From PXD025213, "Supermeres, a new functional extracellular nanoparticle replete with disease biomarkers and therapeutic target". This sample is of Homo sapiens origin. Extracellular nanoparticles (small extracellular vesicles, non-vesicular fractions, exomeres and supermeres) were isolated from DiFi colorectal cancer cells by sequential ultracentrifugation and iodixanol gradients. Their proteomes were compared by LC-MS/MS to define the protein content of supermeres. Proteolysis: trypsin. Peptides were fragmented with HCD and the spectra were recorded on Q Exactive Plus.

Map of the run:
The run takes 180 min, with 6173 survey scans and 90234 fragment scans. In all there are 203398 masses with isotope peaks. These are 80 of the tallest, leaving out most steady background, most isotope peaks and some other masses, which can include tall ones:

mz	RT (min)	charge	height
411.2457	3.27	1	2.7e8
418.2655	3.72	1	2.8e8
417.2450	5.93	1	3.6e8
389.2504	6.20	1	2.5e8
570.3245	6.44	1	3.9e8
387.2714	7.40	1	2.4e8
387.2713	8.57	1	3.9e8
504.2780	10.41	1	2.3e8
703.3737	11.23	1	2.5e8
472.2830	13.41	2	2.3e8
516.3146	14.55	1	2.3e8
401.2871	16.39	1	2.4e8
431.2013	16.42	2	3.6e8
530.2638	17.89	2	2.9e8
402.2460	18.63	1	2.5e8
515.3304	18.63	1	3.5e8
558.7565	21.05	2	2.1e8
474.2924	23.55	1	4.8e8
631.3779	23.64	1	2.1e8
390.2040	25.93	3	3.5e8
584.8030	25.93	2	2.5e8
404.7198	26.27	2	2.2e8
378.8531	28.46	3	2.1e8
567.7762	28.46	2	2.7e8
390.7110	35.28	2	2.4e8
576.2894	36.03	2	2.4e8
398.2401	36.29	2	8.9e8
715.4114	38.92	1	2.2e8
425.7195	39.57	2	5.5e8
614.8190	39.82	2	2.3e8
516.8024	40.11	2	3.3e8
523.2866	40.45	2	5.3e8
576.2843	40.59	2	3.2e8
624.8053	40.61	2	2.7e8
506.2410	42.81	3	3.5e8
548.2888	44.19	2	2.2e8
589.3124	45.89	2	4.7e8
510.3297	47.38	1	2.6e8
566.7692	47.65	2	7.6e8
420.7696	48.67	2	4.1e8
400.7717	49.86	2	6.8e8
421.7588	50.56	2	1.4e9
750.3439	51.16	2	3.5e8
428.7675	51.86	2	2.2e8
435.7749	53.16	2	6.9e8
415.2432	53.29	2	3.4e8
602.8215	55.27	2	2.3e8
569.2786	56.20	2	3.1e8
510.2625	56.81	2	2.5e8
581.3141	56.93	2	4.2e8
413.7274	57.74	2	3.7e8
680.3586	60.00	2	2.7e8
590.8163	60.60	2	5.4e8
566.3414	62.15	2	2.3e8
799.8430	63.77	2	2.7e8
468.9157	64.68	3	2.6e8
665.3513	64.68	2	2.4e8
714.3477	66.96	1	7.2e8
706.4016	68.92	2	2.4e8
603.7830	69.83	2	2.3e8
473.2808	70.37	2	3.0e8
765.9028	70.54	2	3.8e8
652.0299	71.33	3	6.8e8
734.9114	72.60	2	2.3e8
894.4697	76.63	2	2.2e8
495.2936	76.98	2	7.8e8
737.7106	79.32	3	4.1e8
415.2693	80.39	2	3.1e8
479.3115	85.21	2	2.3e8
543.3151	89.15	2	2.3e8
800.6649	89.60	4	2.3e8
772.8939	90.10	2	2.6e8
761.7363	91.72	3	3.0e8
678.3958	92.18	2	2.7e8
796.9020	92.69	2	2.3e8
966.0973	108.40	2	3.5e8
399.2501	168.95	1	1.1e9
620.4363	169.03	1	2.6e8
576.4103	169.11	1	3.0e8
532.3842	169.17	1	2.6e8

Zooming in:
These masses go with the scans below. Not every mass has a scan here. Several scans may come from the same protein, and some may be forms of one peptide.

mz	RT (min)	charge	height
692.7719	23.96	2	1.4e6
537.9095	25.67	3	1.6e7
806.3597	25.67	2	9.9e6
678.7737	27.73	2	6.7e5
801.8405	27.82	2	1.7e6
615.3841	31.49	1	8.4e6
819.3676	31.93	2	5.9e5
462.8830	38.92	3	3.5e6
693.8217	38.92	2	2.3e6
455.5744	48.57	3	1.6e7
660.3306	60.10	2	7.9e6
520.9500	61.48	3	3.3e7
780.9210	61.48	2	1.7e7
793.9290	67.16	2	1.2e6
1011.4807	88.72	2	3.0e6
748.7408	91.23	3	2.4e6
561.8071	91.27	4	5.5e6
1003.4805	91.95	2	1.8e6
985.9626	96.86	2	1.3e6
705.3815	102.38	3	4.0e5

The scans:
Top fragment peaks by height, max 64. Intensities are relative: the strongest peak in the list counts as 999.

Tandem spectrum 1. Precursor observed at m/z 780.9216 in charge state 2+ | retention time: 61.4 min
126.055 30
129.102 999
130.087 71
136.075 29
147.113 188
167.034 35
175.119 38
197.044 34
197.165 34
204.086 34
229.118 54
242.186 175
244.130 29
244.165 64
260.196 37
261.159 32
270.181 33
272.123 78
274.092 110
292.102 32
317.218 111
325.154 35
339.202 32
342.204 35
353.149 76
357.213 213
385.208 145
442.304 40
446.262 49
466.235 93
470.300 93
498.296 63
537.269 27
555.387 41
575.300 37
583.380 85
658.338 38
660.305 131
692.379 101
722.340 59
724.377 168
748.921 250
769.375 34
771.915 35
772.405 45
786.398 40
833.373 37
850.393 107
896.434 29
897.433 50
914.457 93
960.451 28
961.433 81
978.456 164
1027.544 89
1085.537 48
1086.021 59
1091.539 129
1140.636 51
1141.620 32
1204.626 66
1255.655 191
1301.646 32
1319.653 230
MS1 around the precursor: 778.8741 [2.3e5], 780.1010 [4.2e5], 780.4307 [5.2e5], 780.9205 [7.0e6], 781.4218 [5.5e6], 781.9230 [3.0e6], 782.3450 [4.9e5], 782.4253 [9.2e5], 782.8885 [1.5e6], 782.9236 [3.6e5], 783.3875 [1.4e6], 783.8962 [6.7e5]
Sequences that fit: {"IKDLLQQM[+15.9949]EEGLK": "99%"}
Protein: LanC-like protein 2 (LANCL2, Q9NS86)
Ion assignments:
126.055 30 n/a
129.102 999 y1-H2O
130.087 71 y1-NH3
136.075 29 n/a
147.113 188 y1
167.034 35 n/a
175.119 38 n/a
197.044 34 n/a
197.165 34 n/a
204.086 34 n/a
229.118 54 int(DL)
242.186 175 b2
244.130 29 int(KD)
244.165 64 n/a
260.196 37 y2
261.159 32 n/a
270.181 33 n/a
272.123 78 n/a
274.092 110 n/a
292.102 32 n/a
317.218 111 y3
325.154 35 n/a
339.202 32 b3-H2O
342.204 35 int(DLL)
353.149 76 n/a
357.213 213 b3
385.208 145 n/a
442.304 40 a4
446.262 49 y4
466.235 93 n/a
470.300 93 b4
498.296 63 n/a
537.269 27 y9-H2O++
555.387 41 a5
575.300 37 y5
583.380 85 b5
658.338 38 y6-CH4SO
660.305 131 n/a
692.379 101 y12-CH4SO++
722.340 59 y6
724.377 168 y12++
748.921 250 p-CH4SO++
769.375 34 n/a
771.915 35 p-H2O++
772.405 45 p-NH3++
786.398 40 y7-CH4SO
833.373 37 y7-NH3
850.393 107 y7
896.434 29 n/a
897.433 50 n/a
914.457 93 y8-CH4SO
960.451 28 y8-H2O
961.433 81 y8-NH3
978.456 164 y8
1027.544 89 y9-CH4SO
1085.537 48 n/a
1086.021 59 n/a
1091.539 129 y9
1140.636 51 n/a
1141.620 32 n/a
1204.626 66 y10
1255.655 191 y11-CH4SO
1301.646 32 b11
1319.653 230 y11

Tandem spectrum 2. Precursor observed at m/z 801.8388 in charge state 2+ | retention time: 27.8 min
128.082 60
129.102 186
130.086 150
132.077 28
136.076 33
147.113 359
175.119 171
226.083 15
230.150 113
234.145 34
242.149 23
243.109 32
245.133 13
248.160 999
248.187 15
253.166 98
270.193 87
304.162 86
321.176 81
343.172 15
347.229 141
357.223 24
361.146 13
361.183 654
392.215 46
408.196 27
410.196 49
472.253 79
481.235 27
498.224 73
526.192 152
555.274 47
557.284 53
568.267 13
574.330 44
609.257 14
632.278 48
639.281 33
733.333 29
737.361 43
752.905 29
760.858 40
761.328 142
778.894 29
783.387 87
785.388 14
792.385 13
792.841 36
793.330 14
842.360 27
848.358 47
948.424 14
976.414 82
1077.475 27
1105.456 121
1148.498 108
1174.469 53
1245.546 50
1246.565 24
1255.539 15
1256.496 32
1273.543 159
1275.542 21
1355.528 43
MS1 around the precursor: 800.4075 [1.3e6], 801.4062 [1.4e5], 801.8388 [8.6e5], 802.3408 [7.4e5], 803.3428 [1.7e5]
Sequences that fit: {"LRSDC[+57.0215]ESQEC[+47.9847]VTK": "90%"}
Protein: LanC-like protein 2 (LANCL2, Q9NS86)
Ion assignments:
128.082 60 n/a
129.102 186 y1-H2O
130.086 150 y1-NH3
132.077 28 n/a
136.076 33 n/a
147.113 359 y1
175.119 171 n/a
226.083 15 n/a
230.150 113 y2-H2O
234.145 34 n/a
242.149 23 n/a
243.109 32 n/a
245.133 13 n/a
248.160 999 y2
248.187 15 n/a
253.166 98 b2-NH3
270.193 87 b2
304.162 86 n/a
321.176 81 n/a
343.172 15 n/a
347.229 141 y3
357.223 24 b3
361.146 13 n/a
361.183 654 n/a
392.215 46 n/a
408.196 27 n/a
410.196 49 n/a
472.253 79 b4
481.235 27 n/a
498.224 73 y4
526.192 152 n/a
555.274 47 n/a
557.284 53 n/a
568.267 13 n/a
574.330 44 n/a
609.257 14 y5-H2O
632.278 48 b5
639.281 33 n/a
733.333 29 a6
737.361 43 n/a
752.905 29 n/a
760.858 40 n/a
761.328 142 b6
778.894 29 n/a
783.387 87 n/a
785.388 14 n/a
792.385 13 n/a
792.841 36 p-H2O++
793.330 14 p-NH3++
842.360 27 y7
848.358 47 b7
948.424 14 a8
976.414 82 b8
1077.475 27 n/a
1105.456 121 b9
1148.498 108 n/a
1174.469 53 n/a
1245.546 50 n/a
1246.565 24 n/a
1255.539 15 n/a
1256.496 32 n/a
1273.543 159 n/a
1275.542 21 n/a
1355.528 43 b11

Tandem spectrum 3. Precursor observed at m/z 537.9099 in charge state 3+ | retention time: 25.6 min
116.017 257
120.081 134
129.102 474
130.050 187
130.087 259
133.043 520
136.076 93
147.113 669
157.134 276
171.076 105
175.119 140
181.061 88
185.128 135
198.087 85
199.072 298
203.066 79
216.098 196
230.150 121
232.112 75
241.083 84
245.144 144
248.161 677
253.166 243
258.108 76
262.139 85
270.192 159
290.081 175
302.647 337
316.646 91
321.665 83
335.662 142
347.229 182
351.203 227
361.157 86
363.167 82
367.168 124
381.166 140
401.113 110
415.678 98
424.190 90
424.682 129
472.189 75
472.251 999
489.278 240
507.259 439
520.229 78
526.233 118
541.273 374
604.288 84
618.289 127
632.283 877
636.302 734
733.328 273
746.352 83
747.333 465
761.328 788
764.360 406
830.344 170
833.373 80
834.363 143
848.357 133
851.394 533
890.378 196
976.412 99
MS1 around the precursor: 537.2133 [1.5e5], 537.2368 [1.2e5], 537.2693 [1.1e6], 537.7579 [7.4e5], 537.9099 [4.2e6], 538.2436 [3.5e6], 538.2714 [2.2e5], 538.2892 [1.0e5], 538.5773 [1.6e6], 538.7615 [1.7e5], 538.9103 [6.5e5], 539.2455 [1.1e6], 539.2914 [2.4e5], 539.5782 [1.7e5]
Against scan 2, the neutral mass is about 9.04 Da heavier. The peaks in common include that scan's b4, b5, b6, b7, b8, y1, y2 and y3. Moved by the same mass: that scan's y4 to 507.259, y7 to 851.394.
Sequences that fit: {"LRSDC[+57.0215]ESQEC[+57.0215]VTK": "99%"}
Protein: LanC-like protein 2 (LANCL2, Q9NS86)
Ion assignments:
116.017 257 n/a
120.081 134 n/a
129.102 474 y1-H2O
130.050 187 n/a
130.087 259 y1-NH3
133.043 520 imm(C(cam))
136.076 93 n/a
147.113 669 y1
157.134 276 n/a
171.076 105 n/a
175.119 140 n/a
181.061 88 n/a
185.128 135 n/a
198.087 85 int(SQ-H2O)
199.072 298 n/a
203.066 79 int(SD)
216.098 196 int(SQ)
230.150 121 y2-H2O
232.112 75 n/a
241.083 84 n/a
245.144 144 n/a
248.161 677 y2
253.166 243 b2-NH3
258.108 76 int(QE)
262.139 85 n/a
270.192 159 b2
290.081 175 int(C[+57.0215]E)
302.647 337 n/a
316.646 91 b5++
321.665 83 n/a
335.662 142 n/a
347.229 182 y3
351.203 227 n/a
361.157 86 int(C[+57.0215]VT)
363.167 82 n/a
367.168 124 n/a
381.166 140 b6++
401.113 110 n/a
415.678 98 b7-H2O++
424.190 90 n/a
424.682 129 b7++
472.189 75 n/a
472.251 999 b4
489.278 240 n/a
507.259 439 y4
520.229 78 n/a
526.233 118 n/a
541.273 374 n/a
604.288 84 a5
618.289 127 y5-H2O
632.283 877 b5
636.302 734 y5
733.328 273 a6
746.352 83 y6-H2O
747.333 465 y6-NH3
761.328 788 b6
764.360 406 y6
830.344 170 b7-H2O
833.373 80 n/a
834.363 143 y7-NH3
848.357 133 b7
851.394 533 y7
890.378 196 n/a
976.412 99 b8

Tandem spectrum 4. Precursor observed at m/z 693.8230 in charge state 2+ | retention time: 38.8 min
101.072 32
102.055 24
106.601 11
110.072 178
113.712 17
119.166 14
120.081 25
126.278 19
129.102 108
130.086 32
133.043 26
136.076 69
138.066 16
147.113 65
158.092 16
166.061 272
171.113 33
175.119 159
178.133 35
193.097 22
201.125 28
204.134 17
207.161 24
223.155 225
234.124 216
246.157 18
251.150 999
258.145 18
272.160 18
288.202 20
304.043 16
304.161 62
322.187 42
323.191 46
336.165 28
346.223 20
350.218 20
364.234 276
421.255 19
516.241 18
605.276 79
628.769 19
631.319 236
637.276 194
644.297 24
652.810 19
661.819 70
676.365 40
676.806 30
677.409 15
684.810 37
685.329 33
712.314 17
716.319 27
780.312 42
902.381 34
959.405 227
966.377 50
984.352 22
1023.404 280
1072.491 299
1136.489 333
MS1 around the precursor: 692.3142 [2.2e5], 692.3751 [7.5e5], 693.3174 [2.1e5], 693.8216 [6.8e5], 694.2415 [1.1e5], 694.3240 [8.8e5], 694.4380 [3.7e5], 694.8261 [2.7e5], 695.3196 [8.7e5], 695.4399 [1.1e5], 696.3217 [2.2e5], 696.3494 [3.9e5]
Sequences that fit: {"LHLGGEAEM[+15.9949]EER": "99%"}
Protein: LanC-like protein 2 (LANCL2, Q9NS86)
Ion assignments:
101.072 32 n/a
102.055 24 imm(E)
106.601 11 n/a
110.072 178 imm(H)
113.712 17 n/a
119.166 14 n/a
120.081 25 n/a
126.278 19 n/a
129.102 108 n/a
130.086 32 n/a
133.043 26 n/a
136.076 69 n/a
138.066 16 n/a
147.113 65 n/a
158.092 16 y1-NH3
166.061 272 n/a
171.113 33 int(LG)
175.119 159 y1
178.133 35 n/a
193.097 22 n/a
201.125 28 n/a
204.134 17 n/a
207.161 24 n/a
223.155 225 a2
234.124 216 n/a
246.157 18 n/a
251.150 999 b2
258.145 18 n/a
272.160 18 n/a
288.202 20 n/a
304.043 16 n/a
304.161 62 y2
322.187 42 n/a
323.191 46 n/a
336.165 28 n/a
346.223 20 b3-H2O
350.218 20 n/a
364.234 276 b3
421.255 19 b4
516.241 18 y4-CH4SO
605.276 79 y11-CH4SO++
628.769 19 y11-NH3++
631.319 236 n/a
637.276 194 y11++
644.297 24 n/a
652.810 19 n/a
661.819 70 p-CH4SO++
676.365 40 n/a
676.806 30 n/a
677.409 15 n/a
684.810 37 p-H2O++
685.329 33 n/a
712.314 17 n/a
716.319 27 y6-CH4SO
780.312 42 y6
902.381 34 y8-CH4SO
959.405 227 y9-CH4SO
966.377 50 y8
984.352 22 n/a
1023.404 280 y9
1072.491 299 y10-CH4SO
1136.489 333 y10

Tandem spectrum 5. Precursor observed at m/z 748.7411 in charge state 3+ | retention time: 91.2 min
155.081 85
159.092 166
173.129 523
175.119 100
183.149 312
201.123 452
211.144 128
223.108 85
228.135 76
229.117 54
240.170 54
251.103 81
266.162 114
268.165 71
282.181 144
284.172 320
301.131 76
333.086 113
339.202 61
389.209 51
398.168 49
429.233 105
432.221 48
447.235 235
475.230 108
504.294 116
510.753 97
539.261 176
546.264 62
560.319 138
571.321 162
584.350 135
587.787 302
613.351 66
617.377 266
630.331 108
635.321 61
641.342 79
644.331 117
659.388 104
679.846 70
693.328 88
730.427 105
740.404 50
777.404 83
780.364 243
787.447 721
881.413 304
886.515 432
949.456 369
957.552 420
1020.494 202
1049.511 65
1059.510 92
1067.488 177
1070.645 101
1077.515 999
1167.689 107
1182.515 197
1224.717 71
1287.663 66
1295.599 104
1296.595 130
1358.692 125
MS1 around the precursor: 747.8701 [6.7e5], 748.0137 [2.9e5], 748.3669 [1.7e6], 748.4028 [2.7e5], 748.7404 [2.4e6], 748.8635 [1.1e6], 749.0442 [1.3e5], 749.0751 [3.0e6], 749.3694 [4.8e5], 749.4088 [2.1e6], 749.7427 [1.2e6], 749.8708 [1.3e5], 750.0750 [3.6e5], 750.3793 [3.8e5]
Sequences that fit: {"RVTFLC[+57.0215]GDAGPLAVGAVIYHK": "99%"}
Protein: LanC-like protein 2 (LANCL2, Q9NS86)
Ion assignments:
155.081 85 int(GP)
159.092 166 n/a
173.129 523 n/a
175.119 100 n/a
183.149 312 int(PL-CO)
201.123 452 n/a
211.144 128 int(PL)
223.108 85 n/a
228.135 76 int(AVG)
229.117 54 n/a
240.170 54 n/a
251.103 81 n/a
266.162 114 y2-H2O
268.165 71 int(GPL)
282.181 144 int(PLA)
284.172 320 y2
301.131 76 int(YH)
333.086 113 int(C[+57.0215]GD)
339.202 61 int(AGPL)
389.209 51 b6++
398.168 49 n/a
429.233 105 n/a
432.221 48 n/a
447.235 235 y3
475.230 108 b8++
504.294 116 b4
510.753 97 b9++
539.261 176 b10++
546.264 62 n/a
560.319 138 y4
571.321 162 n/a
584.350 135 y11++
587.787 302 b11++
613.351 66 n/a
617.377 266 b5
630.331 108 n/a
635.321 61 b12-H2O++
641.342 79 n/a
644.331 117 b12++
659.388 104 y5
679.846 70 b13++
693.328 88 n/a
730.427 105 y6
740.404 50 n/a
777.404 83 b6
780.364 243 n/a
787.447 721 y7
881.413 304 n/a
886.515 432 y8
949.456 369 b8
957.552 420 y9
1020.494 202 b9
1049.511 65 n/a
1059.510 92 b10-H2O
1067.488 177 n/a
1070.645 101 y10
1077.515 999 b10
1167.689 107 y11
1182.515 197 n/a
1224.717 71 y12
1287.663 66 b12
1295.599 104 n/a
1296.595 130 n/a
1358.692 125 b13
Probably co-isolated: SILDWTSFNQER [z=2] - 175.119 y1 | 201.123 b2 | 429.233 b4 | 432.221 y3 | 546.264 y4 | 693.328 y5 | 780.364 y6 | 881.413 y7 | 1067.488 y8 | 1182.515 y9 | 1295.599 y10

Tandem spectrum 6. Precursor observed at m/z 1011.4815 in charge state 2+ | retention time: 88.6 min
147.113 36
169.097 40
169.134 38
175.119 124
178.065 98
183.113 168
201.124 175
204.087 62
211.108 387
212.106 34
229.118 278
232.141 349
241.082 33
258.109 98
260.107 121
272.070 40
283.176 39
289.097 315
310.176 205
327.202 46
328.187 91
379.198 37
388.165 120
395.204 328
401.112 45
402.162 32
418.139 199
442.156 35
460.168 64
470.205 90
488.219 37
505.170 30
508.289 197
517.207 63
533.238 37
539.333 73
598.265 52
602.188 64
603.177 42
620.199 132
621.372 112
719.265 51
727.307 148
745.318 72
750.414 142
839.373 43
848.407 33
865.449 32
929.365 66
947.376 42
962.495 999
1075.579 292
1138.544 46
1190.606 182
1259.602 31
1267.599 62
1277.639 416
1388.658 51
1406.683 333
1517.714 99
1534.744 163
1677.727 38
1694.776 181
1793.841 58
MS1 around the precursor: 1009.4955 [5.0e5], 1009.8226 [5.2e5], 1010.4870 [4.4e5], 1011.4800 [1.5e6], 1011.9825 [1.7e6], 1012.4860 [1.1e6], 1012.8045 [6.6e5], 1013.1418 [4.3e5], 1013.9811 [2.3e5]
Sequences that fit: {"[+42.0106]-SVVC[+57.0215]QESDLPDELLYGR": "70%"}
Protein: LanC-like protein 2 (LANCL2, Q9NS86), if the peptide is right
Ion assignments:
147.113 36 n/a
169.097 40 n/a
169.134 38 n/a
175.119 124 y1
178.065 98 n/a
183.113 168 n/a
201.124 175 a2
204.087 62 n/a
211.108 387 b2-H2O
212.106 34 n/a
229.118 278 b2
232.141 349 y2
241.082 33 n/a
258.109 98 int(QE)
260.107 121 int(VC[+57.0215])
272.070 40 n/a
283.176 39 n/a
289.097 315 int(C[+57.0215]Q)
310.176 205 b3-H2O
327.202 46 n/a
328.187 91 b3
379.198 37 n/a
388.165 120 int(VC[+57.0215]Q)
395.204 328 y3
401.112 45 n/a
402.162 32 n/a
418.139 199 int(C[+57.0215]QE)
442.156 35 n/a
460.168 64 int(QESD)
470.205 90 b4-H2O
488.219 37 b4
505.170 30 int(C[+57.0215]QES)
508.289 197 y4
517.207 63 int(VC[+57.0215]QE)
533.238 37 n/a
539.333 73 n/a
598.265 52 b5-H2O
602.188 64 n/a
603.177 42 n/a
620.199 132 n/a
621.372 112 y5
719.265 51 n/a
727.307 148 b6-H2O
745.318 72 b6
750.414 142 y6
839.373 43 y14-NH3++
848.407 33 n/a
865.449 32 y7
929.365 66 b8-H2O
947.376 42 b8
962.495 999 y8
1075.579 292 y9
1138.544 46 n/a
1190.606 182 y10
1259.602 31 n/a
1267.599 62 n/a
1277.639 416 y11
1388.658 51 y12-H2O
1406.683 333 y12
1517.714 99 y13-NH3
1534.744 163 y13
1677.727 38 n/a
1694.776 181 y14
1793.841 58 y15

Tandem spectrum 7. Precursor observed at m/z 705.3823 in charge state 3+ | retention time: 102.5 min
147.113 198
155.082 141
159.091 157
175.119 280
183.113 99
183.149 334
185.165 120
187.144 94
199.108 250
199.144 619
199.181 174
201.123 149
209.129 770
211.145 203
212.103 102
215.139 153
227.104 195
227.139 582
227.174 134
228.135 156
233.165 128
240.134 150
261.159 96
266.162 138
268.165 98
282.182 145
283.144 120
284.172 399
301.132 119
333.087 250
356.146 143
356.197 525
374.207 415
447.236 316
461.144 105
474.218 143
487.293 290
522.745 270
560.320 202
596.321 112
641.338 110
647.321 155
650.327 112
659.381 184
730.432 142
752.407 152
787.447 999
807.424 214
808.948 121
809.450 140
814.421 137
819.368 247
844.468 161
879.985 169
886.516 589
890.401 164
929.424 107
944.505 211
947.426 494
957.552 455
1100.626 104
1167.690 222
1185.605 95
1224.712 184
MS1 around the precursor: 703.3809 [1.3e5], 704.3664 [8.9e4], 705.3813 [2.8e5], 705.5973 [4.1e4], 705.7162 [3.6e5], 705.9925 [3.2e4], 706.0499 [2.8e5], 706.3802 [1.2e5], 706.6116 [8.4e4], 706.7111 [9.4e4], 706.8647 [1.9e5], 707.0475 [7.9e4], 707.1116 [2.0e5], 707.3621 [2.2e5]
Relative to scan 5, the neutral mass is about 130.08 Da lighter. The peaks in common include that scan's y3, y4, y6, y7, y8, y9, y11 and y12. Moved by the same mass: scan 5's b4 to 374.207 (b3 here), b5 to 487.293 (b4 here), b6 to 647.321 (b5 here), b8 to 819.368 (b7 here), b9 to 890.401 (b8 here).
Sequences that fit: {"[+26.0157]-VTFLC[+57.0215]GDAGPLAVGAVIYHK": "90%"}
Protein: LanC-like protein 2 (LANCL2, Q9NS86)
Ion assignments:
147.113 198 y1
155.082 141 int(GP)
159.091 157 n/a
175.119 280 n/a
183.113 99 n/a
183.149 334 int(PL-CO)
185.165 120 n/a
187.144 94 n/a
199.108 250 n/a
199.144 619 a2
199.181 174 n/a
201.123 149 n/a
209.129 770 b2-H2O
211.145 203 int(PL)
212.103 102 n/a
215.139 153 n/a
227.104 195 n/a
227.139 582 b2
227.174 134 n/a
228.135 156 int(AVG)
233.165 128 int(FL-CO)
240.134 150 n/a
261.159 96 int(FL)
266.162 138 y2-H2O
268.165 98 int(GPL)
282.182 145 int(PLA)
283.144 120 n/a
284.172 399 y2
301.132 119 int(YH)
333.087 250 int(C[+57.0215]GD)
356.146 143 n/a
356.197 525 b3-H2O
374.207 415 b3
447.236 316 y3
461.144 105 n/a
474.218 143 n/a
487.293 290 b4
522.745 270 n/a
560.320 202 y4
596.321 112 n/a
641.338 110 n/a
647.321 155 b5
650.327 112 n/a
659.381 184 n/a
730.432 142 y6
752.407 152 n/a
787.447 999 y7
807.424 214 n/a
808.948 121 n/a
809.450 140 n/a
814.421 137 y16++
819.368 247 b7
844.468 161 n/a
879.985 169 n/a
886.516 589 y8
890.401 164 b8
929.424 107 b9-H2O
944.505 211 n/a
947.426 494 b9
957.552 455 y9
1100.626 104 n/a
1167.690 222 y11
1185.605 95 n/a
1224.712 184 y12

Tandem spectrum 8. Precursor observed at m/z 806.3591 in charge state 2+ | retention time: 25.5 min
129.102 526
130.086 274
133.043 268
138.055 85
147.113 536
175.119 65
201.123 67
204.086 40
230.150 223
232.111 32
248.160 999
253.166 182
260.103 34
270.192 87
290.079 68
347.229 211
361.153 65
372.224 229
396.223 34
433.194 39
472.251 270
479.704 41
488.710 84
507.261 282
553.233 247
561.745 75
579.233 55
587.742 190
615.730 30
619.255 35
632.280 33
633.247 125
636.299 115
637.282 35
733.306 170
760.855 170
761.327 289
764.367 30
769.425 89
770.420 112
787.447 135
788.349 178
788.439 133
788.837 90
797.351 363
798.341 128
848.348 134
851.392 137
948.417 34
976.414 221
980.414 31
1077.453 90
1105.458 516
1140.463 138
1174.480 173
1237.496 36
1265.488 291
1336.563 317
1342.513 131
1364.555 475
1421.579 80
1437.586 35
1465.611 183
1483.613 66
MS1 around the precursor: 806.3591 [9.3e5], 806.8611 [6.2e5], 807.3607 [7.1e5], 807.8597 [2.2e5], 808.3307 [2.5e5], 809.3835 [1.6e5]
Same neutral mass as scan 3, at another charge and at about the same time. Shared peaks include scan 3's b8, y1, y2, y3, y4, y5, y6 and y7.
Sequences that fit: {"LRSDC[+57.0215]ESQEC[+57.0215]VTK": "99%"}
Protein: LanC-like protein 2 (LANCL2, Q9NS86)
Ion assignments:
129.102 526 y1-H2O
130.086 274 y1-NH3
133.043 268 imm(C(cam))
138.055 85 n/a
147.113 536 y1
175.119 65 n/a
201.123 67 int(VT)
204.086 40 n/a
230.150 223 y2-H2O
232.111 32 n/a
248.160 999 y2
253.166 182 b2-NH3
260.103 34 n/a
270.192 87 b2
290.079 68 int(C[+57.0215]E)
347.229 211 y3
361.153 65 int(C[+57.0215]VT)
372.224 229 n/a
396.223 34 n/a
433.194 39 n/a
472.251 270 b4
479.704 41 b8-H2O++
488.710 84 b8++
507.261 282 y4
553.233 247 b9++
561.745 75 n/a
579.233 55 n/a
587.742 190 n/a
615.730 30 n/a
619.255 35 n/a
632.280 33 b5
633.247 125 b10++
636.299 115 y5
637.282 35 n/a
733.306 170 b12++
760.855 170 n/a
761.327 289 b6
764.367 30 y6
769.425 89 n/a
770.420 112 n/a
787.447 135 n/a
788.349 178 n/a
788.439 133 n/a
788.837 90 n/a
797.351 363 p-H2O++
798.341 128 n/a
848.348 134 b7
851.392 137 y7
948.417 34 a8
976.414 221 b8
980.414 31 n/a
1077.453 90 n/a
1105.458 516 b9
1140.463 138 y9
1174.480 173 n/a
1237.496 36 a10
1265.488 291 b10
1336.563 317 a11
1342.513 131 y11
1364.555 475 b11
1421.579 80 n/a
1437.586 35 n/a
1465.611 183 b12
1483.613 66 n/a

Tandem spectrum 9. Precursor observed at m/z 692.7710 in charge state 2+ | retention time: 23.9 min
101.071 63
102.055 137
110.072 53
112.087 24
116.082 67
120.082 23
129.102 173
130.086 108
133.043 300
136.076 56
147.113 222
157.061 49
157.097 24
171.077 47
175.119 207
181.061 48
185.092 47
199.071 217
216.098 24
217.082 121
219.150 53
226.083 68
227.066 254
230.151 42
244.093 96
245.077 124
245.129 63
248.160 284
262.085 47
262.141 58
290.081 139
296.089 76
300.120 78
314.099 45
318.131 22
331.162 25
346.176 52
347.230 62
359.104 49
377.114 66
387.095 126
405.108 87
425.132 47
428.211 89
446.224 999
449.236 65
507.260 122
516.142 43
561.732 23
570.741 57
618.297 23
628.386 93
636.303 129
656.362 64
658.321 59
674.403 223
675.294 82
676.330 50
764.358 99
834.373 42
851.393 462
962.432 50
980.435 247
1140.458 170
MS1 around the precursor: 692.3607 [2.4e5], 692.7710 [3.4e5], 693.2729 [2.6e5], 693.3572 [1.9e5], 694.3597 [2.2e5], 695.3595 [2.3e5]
Relative to scan 8, the neutral mass is about 227.18 Da lighter. The peaks in common include scan 8's y1, y2, y3, y4, y5, y6, y7 and y9. Shifted by that mass: that scan's b4 to 245.077 (b2 here), b5 to 405.108 (b3 here).
Sequences that fit: {"[+42.0106]-SDC[+57.0215]ESQEC[+57.0215]VTK": "70%"}
Protein: LanC-like protein 2 (LANCL2, Q9NS86), if the peptide is right
Ion assignments:
101.071 63 imm(Q)
102.055 137 a1
110.072 53 n/a
112.087 24 n/a
116.082 67 n/a
120.082 23 n/a
129.102 173 y1-H2O
130.086 108 y1-NH3
133.043 300 imm(C(cam))
136.076 56 n/a
147.113 222 y1
157.061 49 n/a
157.097 24 n/a
171.077 47 n/a
175.119 207 n/a
181.061 48 n/a
185.092 47 n/a
199.071 217 n/a
216.098 24 int(SQ)
217.082 121 a2
219.150 53 n/a
226.083 68 n/a
227.066 254 b2-H2O
230.151 42 y2-H2O
244.093 96 n/a
245.077 124 b2
245.129 63 n/a
248.160 284 y2
262.085 47 int(C[+57.0215]E-CO)
262.141 58 n/a
290.081 139 int(C[+57.0215]E)
296.089 76 n/a
300.120 78 n/a
314.099 45 n/a
318.131 22 n/a
331.162 25 n/a
346.176 52 n/a
347.230 62 y3
359.104 49 n/a
377.114 66 a3
387.095 126 b3-H2O
405.108 87 b3
425.132 47 n/a
428.211 89 n/a
446.224 999 n/a
449.236 65 n/a
507.260 122 y4
516.142 43 b4-H2O
561.732 23 y9-H2O++
570.741 57 y9++
618.297 23 y5-H2O
628.386 93 n/a
636.303 129 y5
656.362 64 n/a
658.321 59 n/a
674.403 223 n/a
675.294 82 n/a
676.330 50 n/a
764.358 99 y6
834.373 42 y7-NH3
851.393 462 y7
962.432 50 y8-H2O
980.435 247 y8
1140.458 170 y9

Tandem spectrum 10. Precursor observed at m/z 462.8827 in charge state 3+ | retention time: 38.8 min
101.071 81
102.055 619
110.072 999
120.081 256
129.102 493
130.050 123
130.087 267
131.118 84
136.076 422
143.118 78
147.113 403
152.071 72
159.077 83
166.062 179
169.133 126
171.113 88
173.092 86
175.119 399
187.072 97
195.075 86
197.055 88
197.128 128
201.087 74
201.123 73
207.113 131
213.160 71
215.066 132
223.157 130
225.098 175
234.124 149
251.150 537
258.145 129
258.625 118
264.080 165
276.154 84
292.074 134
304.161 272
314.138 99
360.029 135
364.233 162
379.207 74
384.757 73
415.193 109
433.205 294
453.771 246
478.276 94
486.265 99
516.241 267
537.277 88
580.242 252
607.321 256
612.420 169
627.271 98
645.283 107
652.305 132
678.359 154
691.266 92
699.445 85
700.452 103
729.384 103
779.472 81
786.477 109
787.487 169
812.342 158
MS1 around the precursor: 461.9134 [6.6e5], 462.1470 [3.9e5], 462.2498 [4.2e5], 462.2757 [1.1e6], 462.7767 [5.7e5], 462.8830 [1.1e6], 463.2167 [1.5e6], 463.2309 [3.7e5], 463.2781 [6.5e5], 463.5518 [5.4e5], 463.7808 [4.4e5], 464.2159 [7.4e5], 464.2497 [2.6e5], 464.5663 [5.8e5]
The same neutral mass as scan 4, in a different charge state and at about the same time. Recurring here: that scan's b2, b3, y1 and y2.
Sequences that fit: {"LHLGGEAEM[+15.9949]EER": "99%"}
Protein: LanC-like protein 2 (LANCL2, Q9NS86)
Ion assignments:
101.071 81 n/a
102.055 619 imm(E)
110.072 999 imm(H)
120.081 256 n/a
129.102 493 n/a
130.050 123 n/a
130.087 267 n/a
131.118 84 n/a
136.076 422 n/a
143.118 78 n/a
147.113 403 n/a
152.071 72 n/a
159.077 83 n/a
166.062 179 n/a
169.133 126 n/a
171.113 88 n/a
173.092 86 n/a
175.119 399 y1
187.072 97 n/a
195.075 86 n/a
197.055 88 n/a
197.128 128 n/a
201.087 74 n/a
201.123 73 n/a
207.113 131 n/a
213.160 71 n/a
215.066 132 n/a
223.157 130 a2
225.098 175 n/a
234.124 149 n/a
251.150 537 b2
258.145 129 n/a
258.625 118 n/a
264.080 165 n/a
276.154 84 n/a
292.074 134 n/a
304.161 272 y2
314.138 99 n/a
360.029 135 n/a
364.233 162 b3
379.207 74 n/a
384.757 73 n/a
415.193 109 y3-H2O
433.205 294 y3
453.771 246 n/a
478.276 94 b5
486.265 99 n/a
516.241 267 y4-CH4SO
537.277 88 n/a
580.242 252 y4
607.321 256 b6
612.420 169 n/a
627.271 98 n/a
645.283 107 y5-CH4SO
652.305 132 n/a
678.359 154 b7
691.266 92 y5-H2O
699.445 85 n/a
700.452 103 n/a
729.384 103 n/a
779.472 81 n/a
786.477 109 n/a
787.487 169 n/a
812.342 158 n/a

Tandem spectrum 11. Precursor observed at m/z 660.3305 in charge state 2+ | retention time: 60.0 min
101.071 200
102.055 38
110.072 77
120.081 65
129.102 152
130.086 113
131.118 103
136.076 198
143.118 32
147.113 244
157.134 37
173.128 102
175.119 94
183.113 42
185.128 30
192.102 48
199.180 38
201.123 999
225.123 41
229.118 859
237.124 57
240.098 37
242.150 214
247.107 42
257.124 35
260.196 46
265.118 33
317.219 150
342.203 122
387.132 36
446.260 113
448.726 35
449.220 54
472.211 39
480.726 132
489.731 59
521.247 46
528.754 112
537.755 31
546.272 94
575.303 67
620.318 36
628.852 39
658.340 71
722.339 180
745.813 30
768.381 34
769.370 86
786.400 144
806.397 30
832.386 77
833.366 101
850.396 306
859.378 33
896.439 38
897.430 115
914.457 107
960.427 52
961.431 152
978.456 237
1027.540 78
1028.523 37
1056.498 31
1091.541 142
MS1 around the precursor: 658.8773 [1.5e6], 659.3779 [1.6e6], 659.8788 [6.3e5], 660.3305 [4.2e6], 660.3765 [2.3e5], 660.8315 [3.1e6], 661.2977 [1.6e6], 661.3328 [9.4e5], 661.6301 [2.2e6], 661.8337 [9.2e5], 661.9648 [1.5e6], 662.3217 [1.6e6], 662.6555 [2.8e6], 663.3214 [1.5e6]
Relative to scan 1, this peptide measures about 241.18 Da lighter. Shared peaks include that scan's y2, y3, y4, y5, y6, y7, y8 and y9. Moved by the same mass: that scan's b4 to 229.118 (b2 here), b5 to 342.203 (b3 here).
Sequences that fit: {"DLLQQM[+15.9949]EEGLK": "99%"}
Protein: LanC-like protein 2 (LANCL2, Q9NS86)
Ion assignments:
101.071 200 imm(Q)
102.055 38 imm(E)
110.072 77 n/a
120.081 65 n/a
129.102 152 y1-H2O
130.086 113 y1-NH3
131.118 103 n/a
136.076 198 n/a
143.118 32 n/a
147.113 244 y1
157.134 37 n/a
173.128 102 n/a
175.119 94 n/a
183.113 42 n/a
185.128 30 n/a
192.102 48 n/a
199.180 38 n/a
201.123 999 a2
225.123 41 n/a
229.118 859 b2
237.124 57 n/a
240.098 37 n/a
242.150 214 int(LQ)
247.107 42 n/a
257.124 35 int(QQ)
260.196 46 y2
265.118 33 n/a
317.219 150 y3
342.203 122 b3
387.132 36 n/a
446.260 113 y4
448.726 35 n/a
449.220 54 n/a
472.211 39 n/a
480.726 132 y8-H2O++
489.731 59 y8++
521.247 46 n/a
528.754 112 n/a
537.755 31 y9-NH3++
546.272 94 y9++
575.303 67 y5
620.318 36 n/a
628.852 39 n/a
658.340 71 y6-CH4SO
722.339 180 y6
745.813 30 n/a
768.381 34 n/a
769.370 86 n/a
786.400 144 y7-CH4SO
806.397 30 n/a
832.386 77 y7-H2O
833.366 101 y7-NH3
850.396 306 y7
859.378 33 n/a
896.439 38 n/a
897.430 115 n/a
914.457 107 y8-CH4SO
960.427 52 n/a
961.431 152 y8-NH3
978.456 237 y8
1027.540 78 y9-CH4SO
1028.523 37 n/a
1056.498 31 n/a
1091.541 142 y9

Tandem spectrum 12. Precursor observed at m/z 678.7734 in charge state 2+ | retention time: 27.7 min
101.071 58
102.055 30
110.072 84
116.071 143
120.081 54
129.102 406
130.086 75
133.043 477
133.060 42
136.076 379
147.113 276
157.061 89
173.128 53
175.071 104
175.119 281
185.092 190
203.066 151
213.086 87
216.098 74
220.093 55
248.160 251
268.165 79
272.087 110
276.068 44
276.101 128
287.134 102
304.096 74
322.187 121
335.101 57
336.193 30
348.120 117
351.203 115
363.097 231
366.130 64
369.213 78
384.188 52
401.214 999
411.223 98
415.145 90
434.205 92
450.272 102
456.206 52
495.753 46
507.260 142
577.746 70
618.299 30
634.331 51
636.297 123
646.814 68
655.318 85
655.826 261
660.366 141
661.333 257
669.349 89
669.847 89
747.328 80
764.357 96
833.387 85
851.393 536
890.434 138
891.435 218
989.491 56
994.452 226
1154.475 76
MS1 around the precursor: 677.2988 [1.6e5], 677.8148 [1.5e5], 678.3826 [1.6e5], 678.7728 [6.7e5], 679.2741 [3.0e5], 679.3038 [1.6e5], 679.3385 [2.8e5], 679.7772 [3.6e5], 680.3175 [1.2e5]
Compared with scan 8, this peptide measures about 255.17 Da lighter. The peaks in common include that scan's y1, y2, y4, y5, y6 and y7.
Sequences that fit: {"SDC[+57.0215]E[+14.0157]SQEC[+57.0215]VTK": "90%"}
Protein: LanC-like protein 2 (LANCL2, Q9NS86)
Ion assignments:
101.071 58 imm(Q)
102.055 30 imm(E)
110.072 84 n/a
116.071 143 n/a
120.081 54 n/a
129.102 406 y1-H2O
130.086 75 y1-NH3
133.043 477 imm(C(cam))
133.060 42 n/a
136.076 379 n/a
147.113 276 y1
157.061 89 n/a
173.128 53 n/a
175.071 104 a2
175.119 281 n/a
185.092 190 n/a
203.066 151 b2
213.086 87 n/a
216.098 74 n/a
220.093 55 n/a
248.160 251 y2
268.165 79 n/a
272.087 110 n/a
276.068 44 n/a
276.101 128 n/a
287.134 102 n/a
304.096 74 n/a
322.187 121 n/a
335.101 57 a3
336.193 30 n/a
348.120 117 n/a
351.203 115 n/a
363.097 231 b3
366.130 64 n/a
369.213 78 n/a
384.188 52 n/a
401.214 999 n/a
411.223 98 n/a
415.145 90 n/a
434.205 92 n/a
450.272 102 n/a
456.206 52 n/a
495.753 46 n/a
507.260 142 y4
577.746 70 y9++
618.299 30 n/a
634.331 51 n/a
636.297 123 y5
646.814 68 n/a
655.318 85 n/a
655.826 261 n/a
660.366 141 n/a
661.333 257 n/a
669.349 89 n/a
669.847 89 n/a
747.328 80 y6-NH3
764.357 96 y6
833.387 85 y7-H2O
851.393 536 y7
890.434 138 n/a
891.435 218 n/a
989.491 56 n/a
994.452 226 y8
1154.475 76 y9

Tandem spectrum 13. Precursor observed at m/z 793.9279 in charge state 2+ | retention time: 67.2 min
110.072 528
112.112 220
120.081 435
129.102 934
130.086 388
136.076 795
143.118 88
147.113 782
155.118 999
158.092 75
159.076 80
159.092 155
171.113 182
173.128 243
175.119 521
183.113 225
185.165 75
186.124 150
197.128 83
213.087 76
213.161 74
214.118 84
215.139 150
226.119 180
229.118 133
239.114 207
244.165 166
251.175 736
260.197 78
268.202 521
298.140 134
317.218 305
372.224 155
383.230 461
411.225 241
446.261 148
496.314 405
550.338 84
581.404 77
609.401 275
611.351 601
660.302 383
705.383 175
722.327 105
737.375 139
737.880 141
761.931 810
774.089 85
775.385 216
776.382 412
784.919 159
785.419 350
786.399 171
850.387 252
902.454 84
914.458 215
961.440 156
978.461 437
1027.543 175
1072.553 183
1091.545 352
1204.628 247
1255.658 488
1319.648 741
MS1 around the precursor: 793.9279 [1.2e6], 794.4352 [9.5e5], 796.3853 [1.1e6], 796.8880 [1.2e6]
Relative to scan 1, the neutral mass is about 26.01 Da heavier. The peaks in common include that scan's y2, y3, y4, y7, y8, y9, y10 and y11. Moved by the same mass: scan 1's b2 to 268.202, b3 to 383.230, b4 to 496.314, b5 to 609.401.
Sequences that fit: {"[+26.0157]-IKDLLQQM[+15.9949]EEGLK": "80%"}
Protein: LanC-like protein 2 (LANCL2, Q9NS86), if the peptide is right
Ion assignments:
110.072 528 n/a
112.112 220 a1
120.081 435 n/a
129.102 934 y1-H2O
130.086 388 y1-NH3
136.076 795 n/a
143.118 88 n/a
147.113 782 y1
155.118 999 n/a
158.092 75 n/a
159.076 80 n/a
159.092 155 n/a
171.113 182 n/a
173.128 243 n/a
175.119 521 n/a
183.113 225 n/a
185.165 75 n/a
186.124 150 n/a
197.128 83 n/a
213.087 76 n/a
213.161 74 n/a
214.118 84 n/a
215.139 150 n/a
226.119 180 n/a
229.118 133 n/a
239.114 207 n/a
244.165 166 n/a
251.175 736 b2-NH3
260.197 78 y2
268.202 521 b2
298.140 134 n/a
317.218 305 y3
372.224 155 n/a
383.230 461 b3
411.225 241 n/a
446.261 148 y4
496.314 405 b4
550.338 84 n/a
581.404 77 a5
609.401 275 b5
611.351 601 n/a
660.302 383 n/a
705.383 175 n/a
722.327 105 n/a
737.375 139 n/a
737.880 141 n/a
761.931 810 p-CH4SO++
774.089 85 n/a
775.385 216 n/a
776.382 412 n/a
784.919 159 p-H2O++
785.419 350 p-NH3++
786.399 171 y7-CH4SO
850.387 252 y7
902.454 84 n/a
914.458 215 y8-CH4SO
961.440 156 y8-NH3
978.461 437 y8
1027.543 175 y9-CH4SO
1072.553 183 n/a
1091.545 352 y9
1204.628 247 y10
1255.658 488 y11-CH4SO
1319.648 741 y11

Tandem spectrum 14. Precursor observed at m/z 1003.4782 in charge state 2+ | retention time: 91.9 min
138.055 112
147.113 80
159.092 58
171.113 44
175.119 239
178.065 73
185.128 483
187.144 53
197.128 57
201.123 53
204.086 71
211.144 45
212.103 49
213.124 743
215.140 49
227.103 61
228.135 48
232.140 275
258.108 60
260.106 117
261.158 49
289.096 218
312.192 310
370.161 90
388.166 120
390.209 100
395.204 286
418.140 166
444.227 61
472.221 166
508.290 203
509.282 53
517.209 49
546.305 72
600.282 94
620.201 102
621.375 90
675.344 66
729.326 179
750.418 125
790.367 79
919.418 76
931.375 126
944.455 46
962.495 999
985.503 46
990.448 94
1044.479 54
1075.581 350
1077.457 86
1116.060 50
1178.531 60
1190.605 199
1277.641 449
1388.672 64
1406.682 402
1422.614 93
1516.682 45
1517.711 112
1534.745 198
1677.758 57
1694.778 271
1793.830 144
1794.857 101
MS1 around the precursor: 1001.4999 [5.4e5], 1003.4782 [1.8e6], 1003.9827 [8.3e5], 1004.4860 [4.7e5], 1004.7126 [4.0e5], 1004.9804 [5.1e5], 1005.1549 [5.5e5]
Sequences that fit: {"[+26.0157]-SVVC[+57.0215]QESDLPDELLYGR": "85%"}
Protein: LanC-like protein 2 (LANCL2, Q9NS86)
Ion assignments:
138.055 112 n/a
147.113 80 n/a
159.092 58 n/a
171.113 44 n/a
175.119 239 y1
178.065 73 n/a
185.128 483 a2
187.144 53 n/a
197.128 57 n/a
201.123 53 n/a
204.086 71 n/a
211.144 45 int(LP)
212.103 49 n/a
213.124 743 b2
215.140 49 n/a
227.103 61 n/a
228.135 48 n/a
232.140 275 y2
258.108 60 int(QE)
260.106 117 int(VC[+57.0215])
261.158 49 n/a
289.096 218 int(C[+57.0215]Q)
312.192 310 b3
370.161 90 n/a
388.166 120 int(VC[+57.0215]Q)
390.209 100 n/a
395.204 286 y3
418.140 166 int(C[+57.0215]QE)
444.227 61 a4
472.221 166 b4
508.290 203 y4
509.282 53 n/a
517.209 49 int(VC[+57.0215]QE)
546.305 72 n/a
600.282 94 b5
620.201 102 n/a
621.375 90 y5
675.344 66 n/a
729.326 179 b6
750.418 125 y6
790.367 79 n/a
919.418 76 n/a
931.375 126 b8
944.455 46 n/a
962.495 999 y8
985.503 46 n/a
990.448 94 n/a
1044.479 54 b9
1075.581 350 y9
1077.457 86 n/a
1116.060 50 n/a
1178.531 60 n/a
1190.605 199 y10
1277.641 449 y11
1388.672 64 y12-H2O
1406.682 402 y12
1422.614 93 n/a
1516.682 45 n/a
1517.711 112 y13-NH3
1534.745 198 y13
1677.758 57 y14-NH3
1694.778 271 y14
1793.830 144 y15
1794.857 101 n/a

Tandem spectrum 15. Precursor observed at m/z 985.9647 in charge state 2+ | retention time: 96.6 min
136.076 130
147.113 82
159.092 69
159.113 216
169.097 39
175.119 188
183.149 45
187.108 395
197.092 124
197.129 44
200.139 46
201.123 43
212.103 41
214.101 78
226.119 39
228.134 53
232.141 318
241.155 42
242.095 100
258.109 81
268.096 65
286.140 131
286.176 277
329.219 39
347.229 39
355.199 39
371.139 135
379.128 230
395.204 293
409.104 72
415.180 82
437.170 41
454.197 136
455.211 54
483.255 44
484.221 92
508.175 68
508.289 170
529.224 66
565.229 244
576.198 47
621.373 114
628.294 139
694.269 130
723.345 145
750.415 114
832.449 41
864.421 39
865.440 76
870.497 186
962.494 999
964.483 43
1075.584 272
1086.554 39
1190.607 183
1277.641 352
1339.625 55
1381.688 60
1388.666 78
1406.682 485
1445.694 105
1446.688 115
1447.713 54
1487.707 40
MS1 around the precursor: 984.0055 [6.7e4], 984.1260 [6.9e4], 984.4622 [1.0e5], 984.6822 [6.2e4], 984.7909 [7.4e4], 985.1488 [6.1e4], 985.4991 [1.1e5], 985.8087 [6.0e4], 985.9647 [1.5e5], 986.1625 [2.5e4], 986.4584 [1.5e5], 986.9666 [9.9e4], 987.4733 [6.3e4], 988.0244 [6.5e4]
Compared with scan 14, the neutral mass is about 35.03 Da lighter. Shared peaks include that scan's y4, y5, y6, y8, y9, y10, y11 and y12.
Sequences that fit: {"SVVC[+47.9847]QESDLPDELLYGR": "90%"}
Protein: LanC-like protein 2 (LANCL2, Q9NS86)
Ion assignments:
136.076 130 imm(Y)
147.113 82 n/a
159.092 69 n/a
159.113 216 a2
169.097 39 b2-H2O
175.119 188 y1
183.149 45 n/a
187.108 395 b2
197.092 124 n/a
197.129 44 n/a
200.139 46 n/a
201.123 43 n/a
212.103 41 n/a
214.101 78 n/a
226.119 39 n/a
228.134 53 n/a
232.141 318 y2
241.155 42 n/a
242.095 100 n/a
258.109 81 int(QE)
268.096 65 n/a
286.140 131 n/a
286.176 277 b3
329.219 39 n/a
347.229 39 n/a
355.199 39 n/a
371.139 135 n/a
379.128 230 int(VC[+47.9847]Q)
395.204 293 y3
409.104 72 int(C[+47.9847]QE)
415.180 82 n/a
437.170 41 b4
454.197 136 n/a
455.211 54 int(LPDE)
483.255 44 n/a
484.221 92 n/a
508.175 68 int(VC[+47.9847]QE)
508.289 170 y4
529.224 66 n/a
565.229 244 b5
576.198 47 n/a
621.373 114 y5
628.294 139 n/a
694.269 130 b6
723.345 145 n/a
750.415 114 y6
832.449 41 n/a
864.421 39 n/a
865.440 76 y7
870.497 186 n/a
962.494 999 y8
964.483 43 n/a
1075.584 272 y9
1086.554 39 n/a
1190.607 183 y10
1277.641 352 y11
1339.625 55 n/a
1381.688 60 n/a
1388.666 78 y12-H2O
1406.682 485 y12
1445.694 105 n/a
1446.688 115 n/a
1447.713 54 n/a
1487.707 40 n/a

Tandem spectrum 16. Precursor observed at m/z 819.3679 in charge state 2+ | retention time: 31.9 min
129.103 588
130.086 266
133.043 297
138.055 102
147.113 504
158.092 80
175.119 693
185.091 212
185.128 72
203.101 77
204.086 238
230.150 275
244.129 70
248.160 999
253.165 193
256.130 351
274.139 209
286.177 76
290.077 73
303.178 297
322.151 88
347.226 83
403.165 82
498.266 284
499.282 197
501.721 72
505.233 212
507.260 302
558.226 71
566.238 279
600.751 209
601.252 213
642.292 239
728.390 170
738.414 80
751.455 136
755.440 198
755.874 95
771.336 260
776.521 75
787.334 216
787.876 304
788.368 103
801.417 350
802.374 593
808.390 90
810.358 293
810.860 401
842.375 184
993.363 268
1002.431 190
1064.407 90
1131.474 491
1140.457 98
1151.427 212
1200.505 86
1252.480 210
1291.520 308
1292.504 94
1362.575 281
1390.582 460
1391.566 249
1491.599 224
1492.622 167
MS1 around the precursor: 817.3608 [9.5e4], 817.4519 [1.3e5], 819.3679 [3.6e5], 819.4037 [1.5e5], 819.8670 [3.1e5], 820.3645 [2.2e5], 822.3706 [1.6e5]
Sequences that fit: unknown

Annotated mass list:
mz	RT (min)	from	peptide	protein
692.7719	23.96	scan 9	[+42.0106]-SDC[+57.0215]ESQEC[+57.0215]VTK (uncertain)	LANCL2, if the peptide is right
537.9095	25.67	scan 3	LRSDC[+57.0215]ESQEC[+57.0215]VTK	LANCL2
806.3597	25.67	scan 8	LRSDC[+57.0215]ESQEC[+57.0215]VTK	LANCL2
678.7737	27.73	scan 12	SDC[+57.0215]E[+14.0157]SQEC[+57.0215]VTK	LANCL2
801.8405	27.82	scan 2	LRSDC[+57.0215]ESQEC[+47.9847]VTK	LANCL2
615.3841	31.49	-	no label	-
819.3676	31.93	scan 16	no label	-
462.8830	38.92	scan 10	LHLGGEAEM[+15.9949]EER	LANCL2
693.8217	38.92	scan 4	LHLGGEAEM[+15.9949]EER	LANCL2
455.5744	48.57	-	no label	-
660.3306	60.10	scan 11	DLLQQM[+15.9949]EEGLK	LANCL2
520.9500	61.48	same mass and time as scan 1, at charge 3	IKDLLQQM[+15.9949]EEGLK	LANCL2
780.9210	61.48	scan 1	IKDLLQQM[+15.9949]EEGLK	LANCL2
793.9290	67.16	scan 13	[+26.0157]-IKDLLQQM[+15.9949]EEGLK (uncertain)	LANCL2, if the peptide is right
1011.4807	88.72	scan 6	[+42.0106]-SVVC[+57.0215]QESDLPDELLYGR (uncertain)	LANCL2, if the peptide is right
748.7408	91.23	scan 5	RVTFLC[+57.0215]GDAGPLAVGAVIYHK	LANCL2
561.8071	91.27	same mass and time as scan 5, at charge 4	RVTFLC[+57.0215]GDAGPLAVGAVIYHK	LANCL2
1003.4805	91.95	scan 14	[+26.0157]-SVVC[+57.0215]QESDLPDELLYGR	LANCL2
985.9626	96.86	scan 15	SVVC[+47.9847]QESDLPDELLYGR	LANCL2
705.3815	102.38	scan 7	[+26.0157]-VTFLC[+57.0215]GDAGPLAVGAVIYHK	LANCL2

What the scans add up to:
- Scans 1, 2, 3, 4, 5, 7, 8, 10, 11, 12, 14 and 15: 8 peptides of LanC-like protein 2 (LANCL2, Q9NS86). These scans cover residues 11-22, 81-93, 144-177 and 184-200 of its 450 residues. Scans 6, 9 and 13 may belong here too.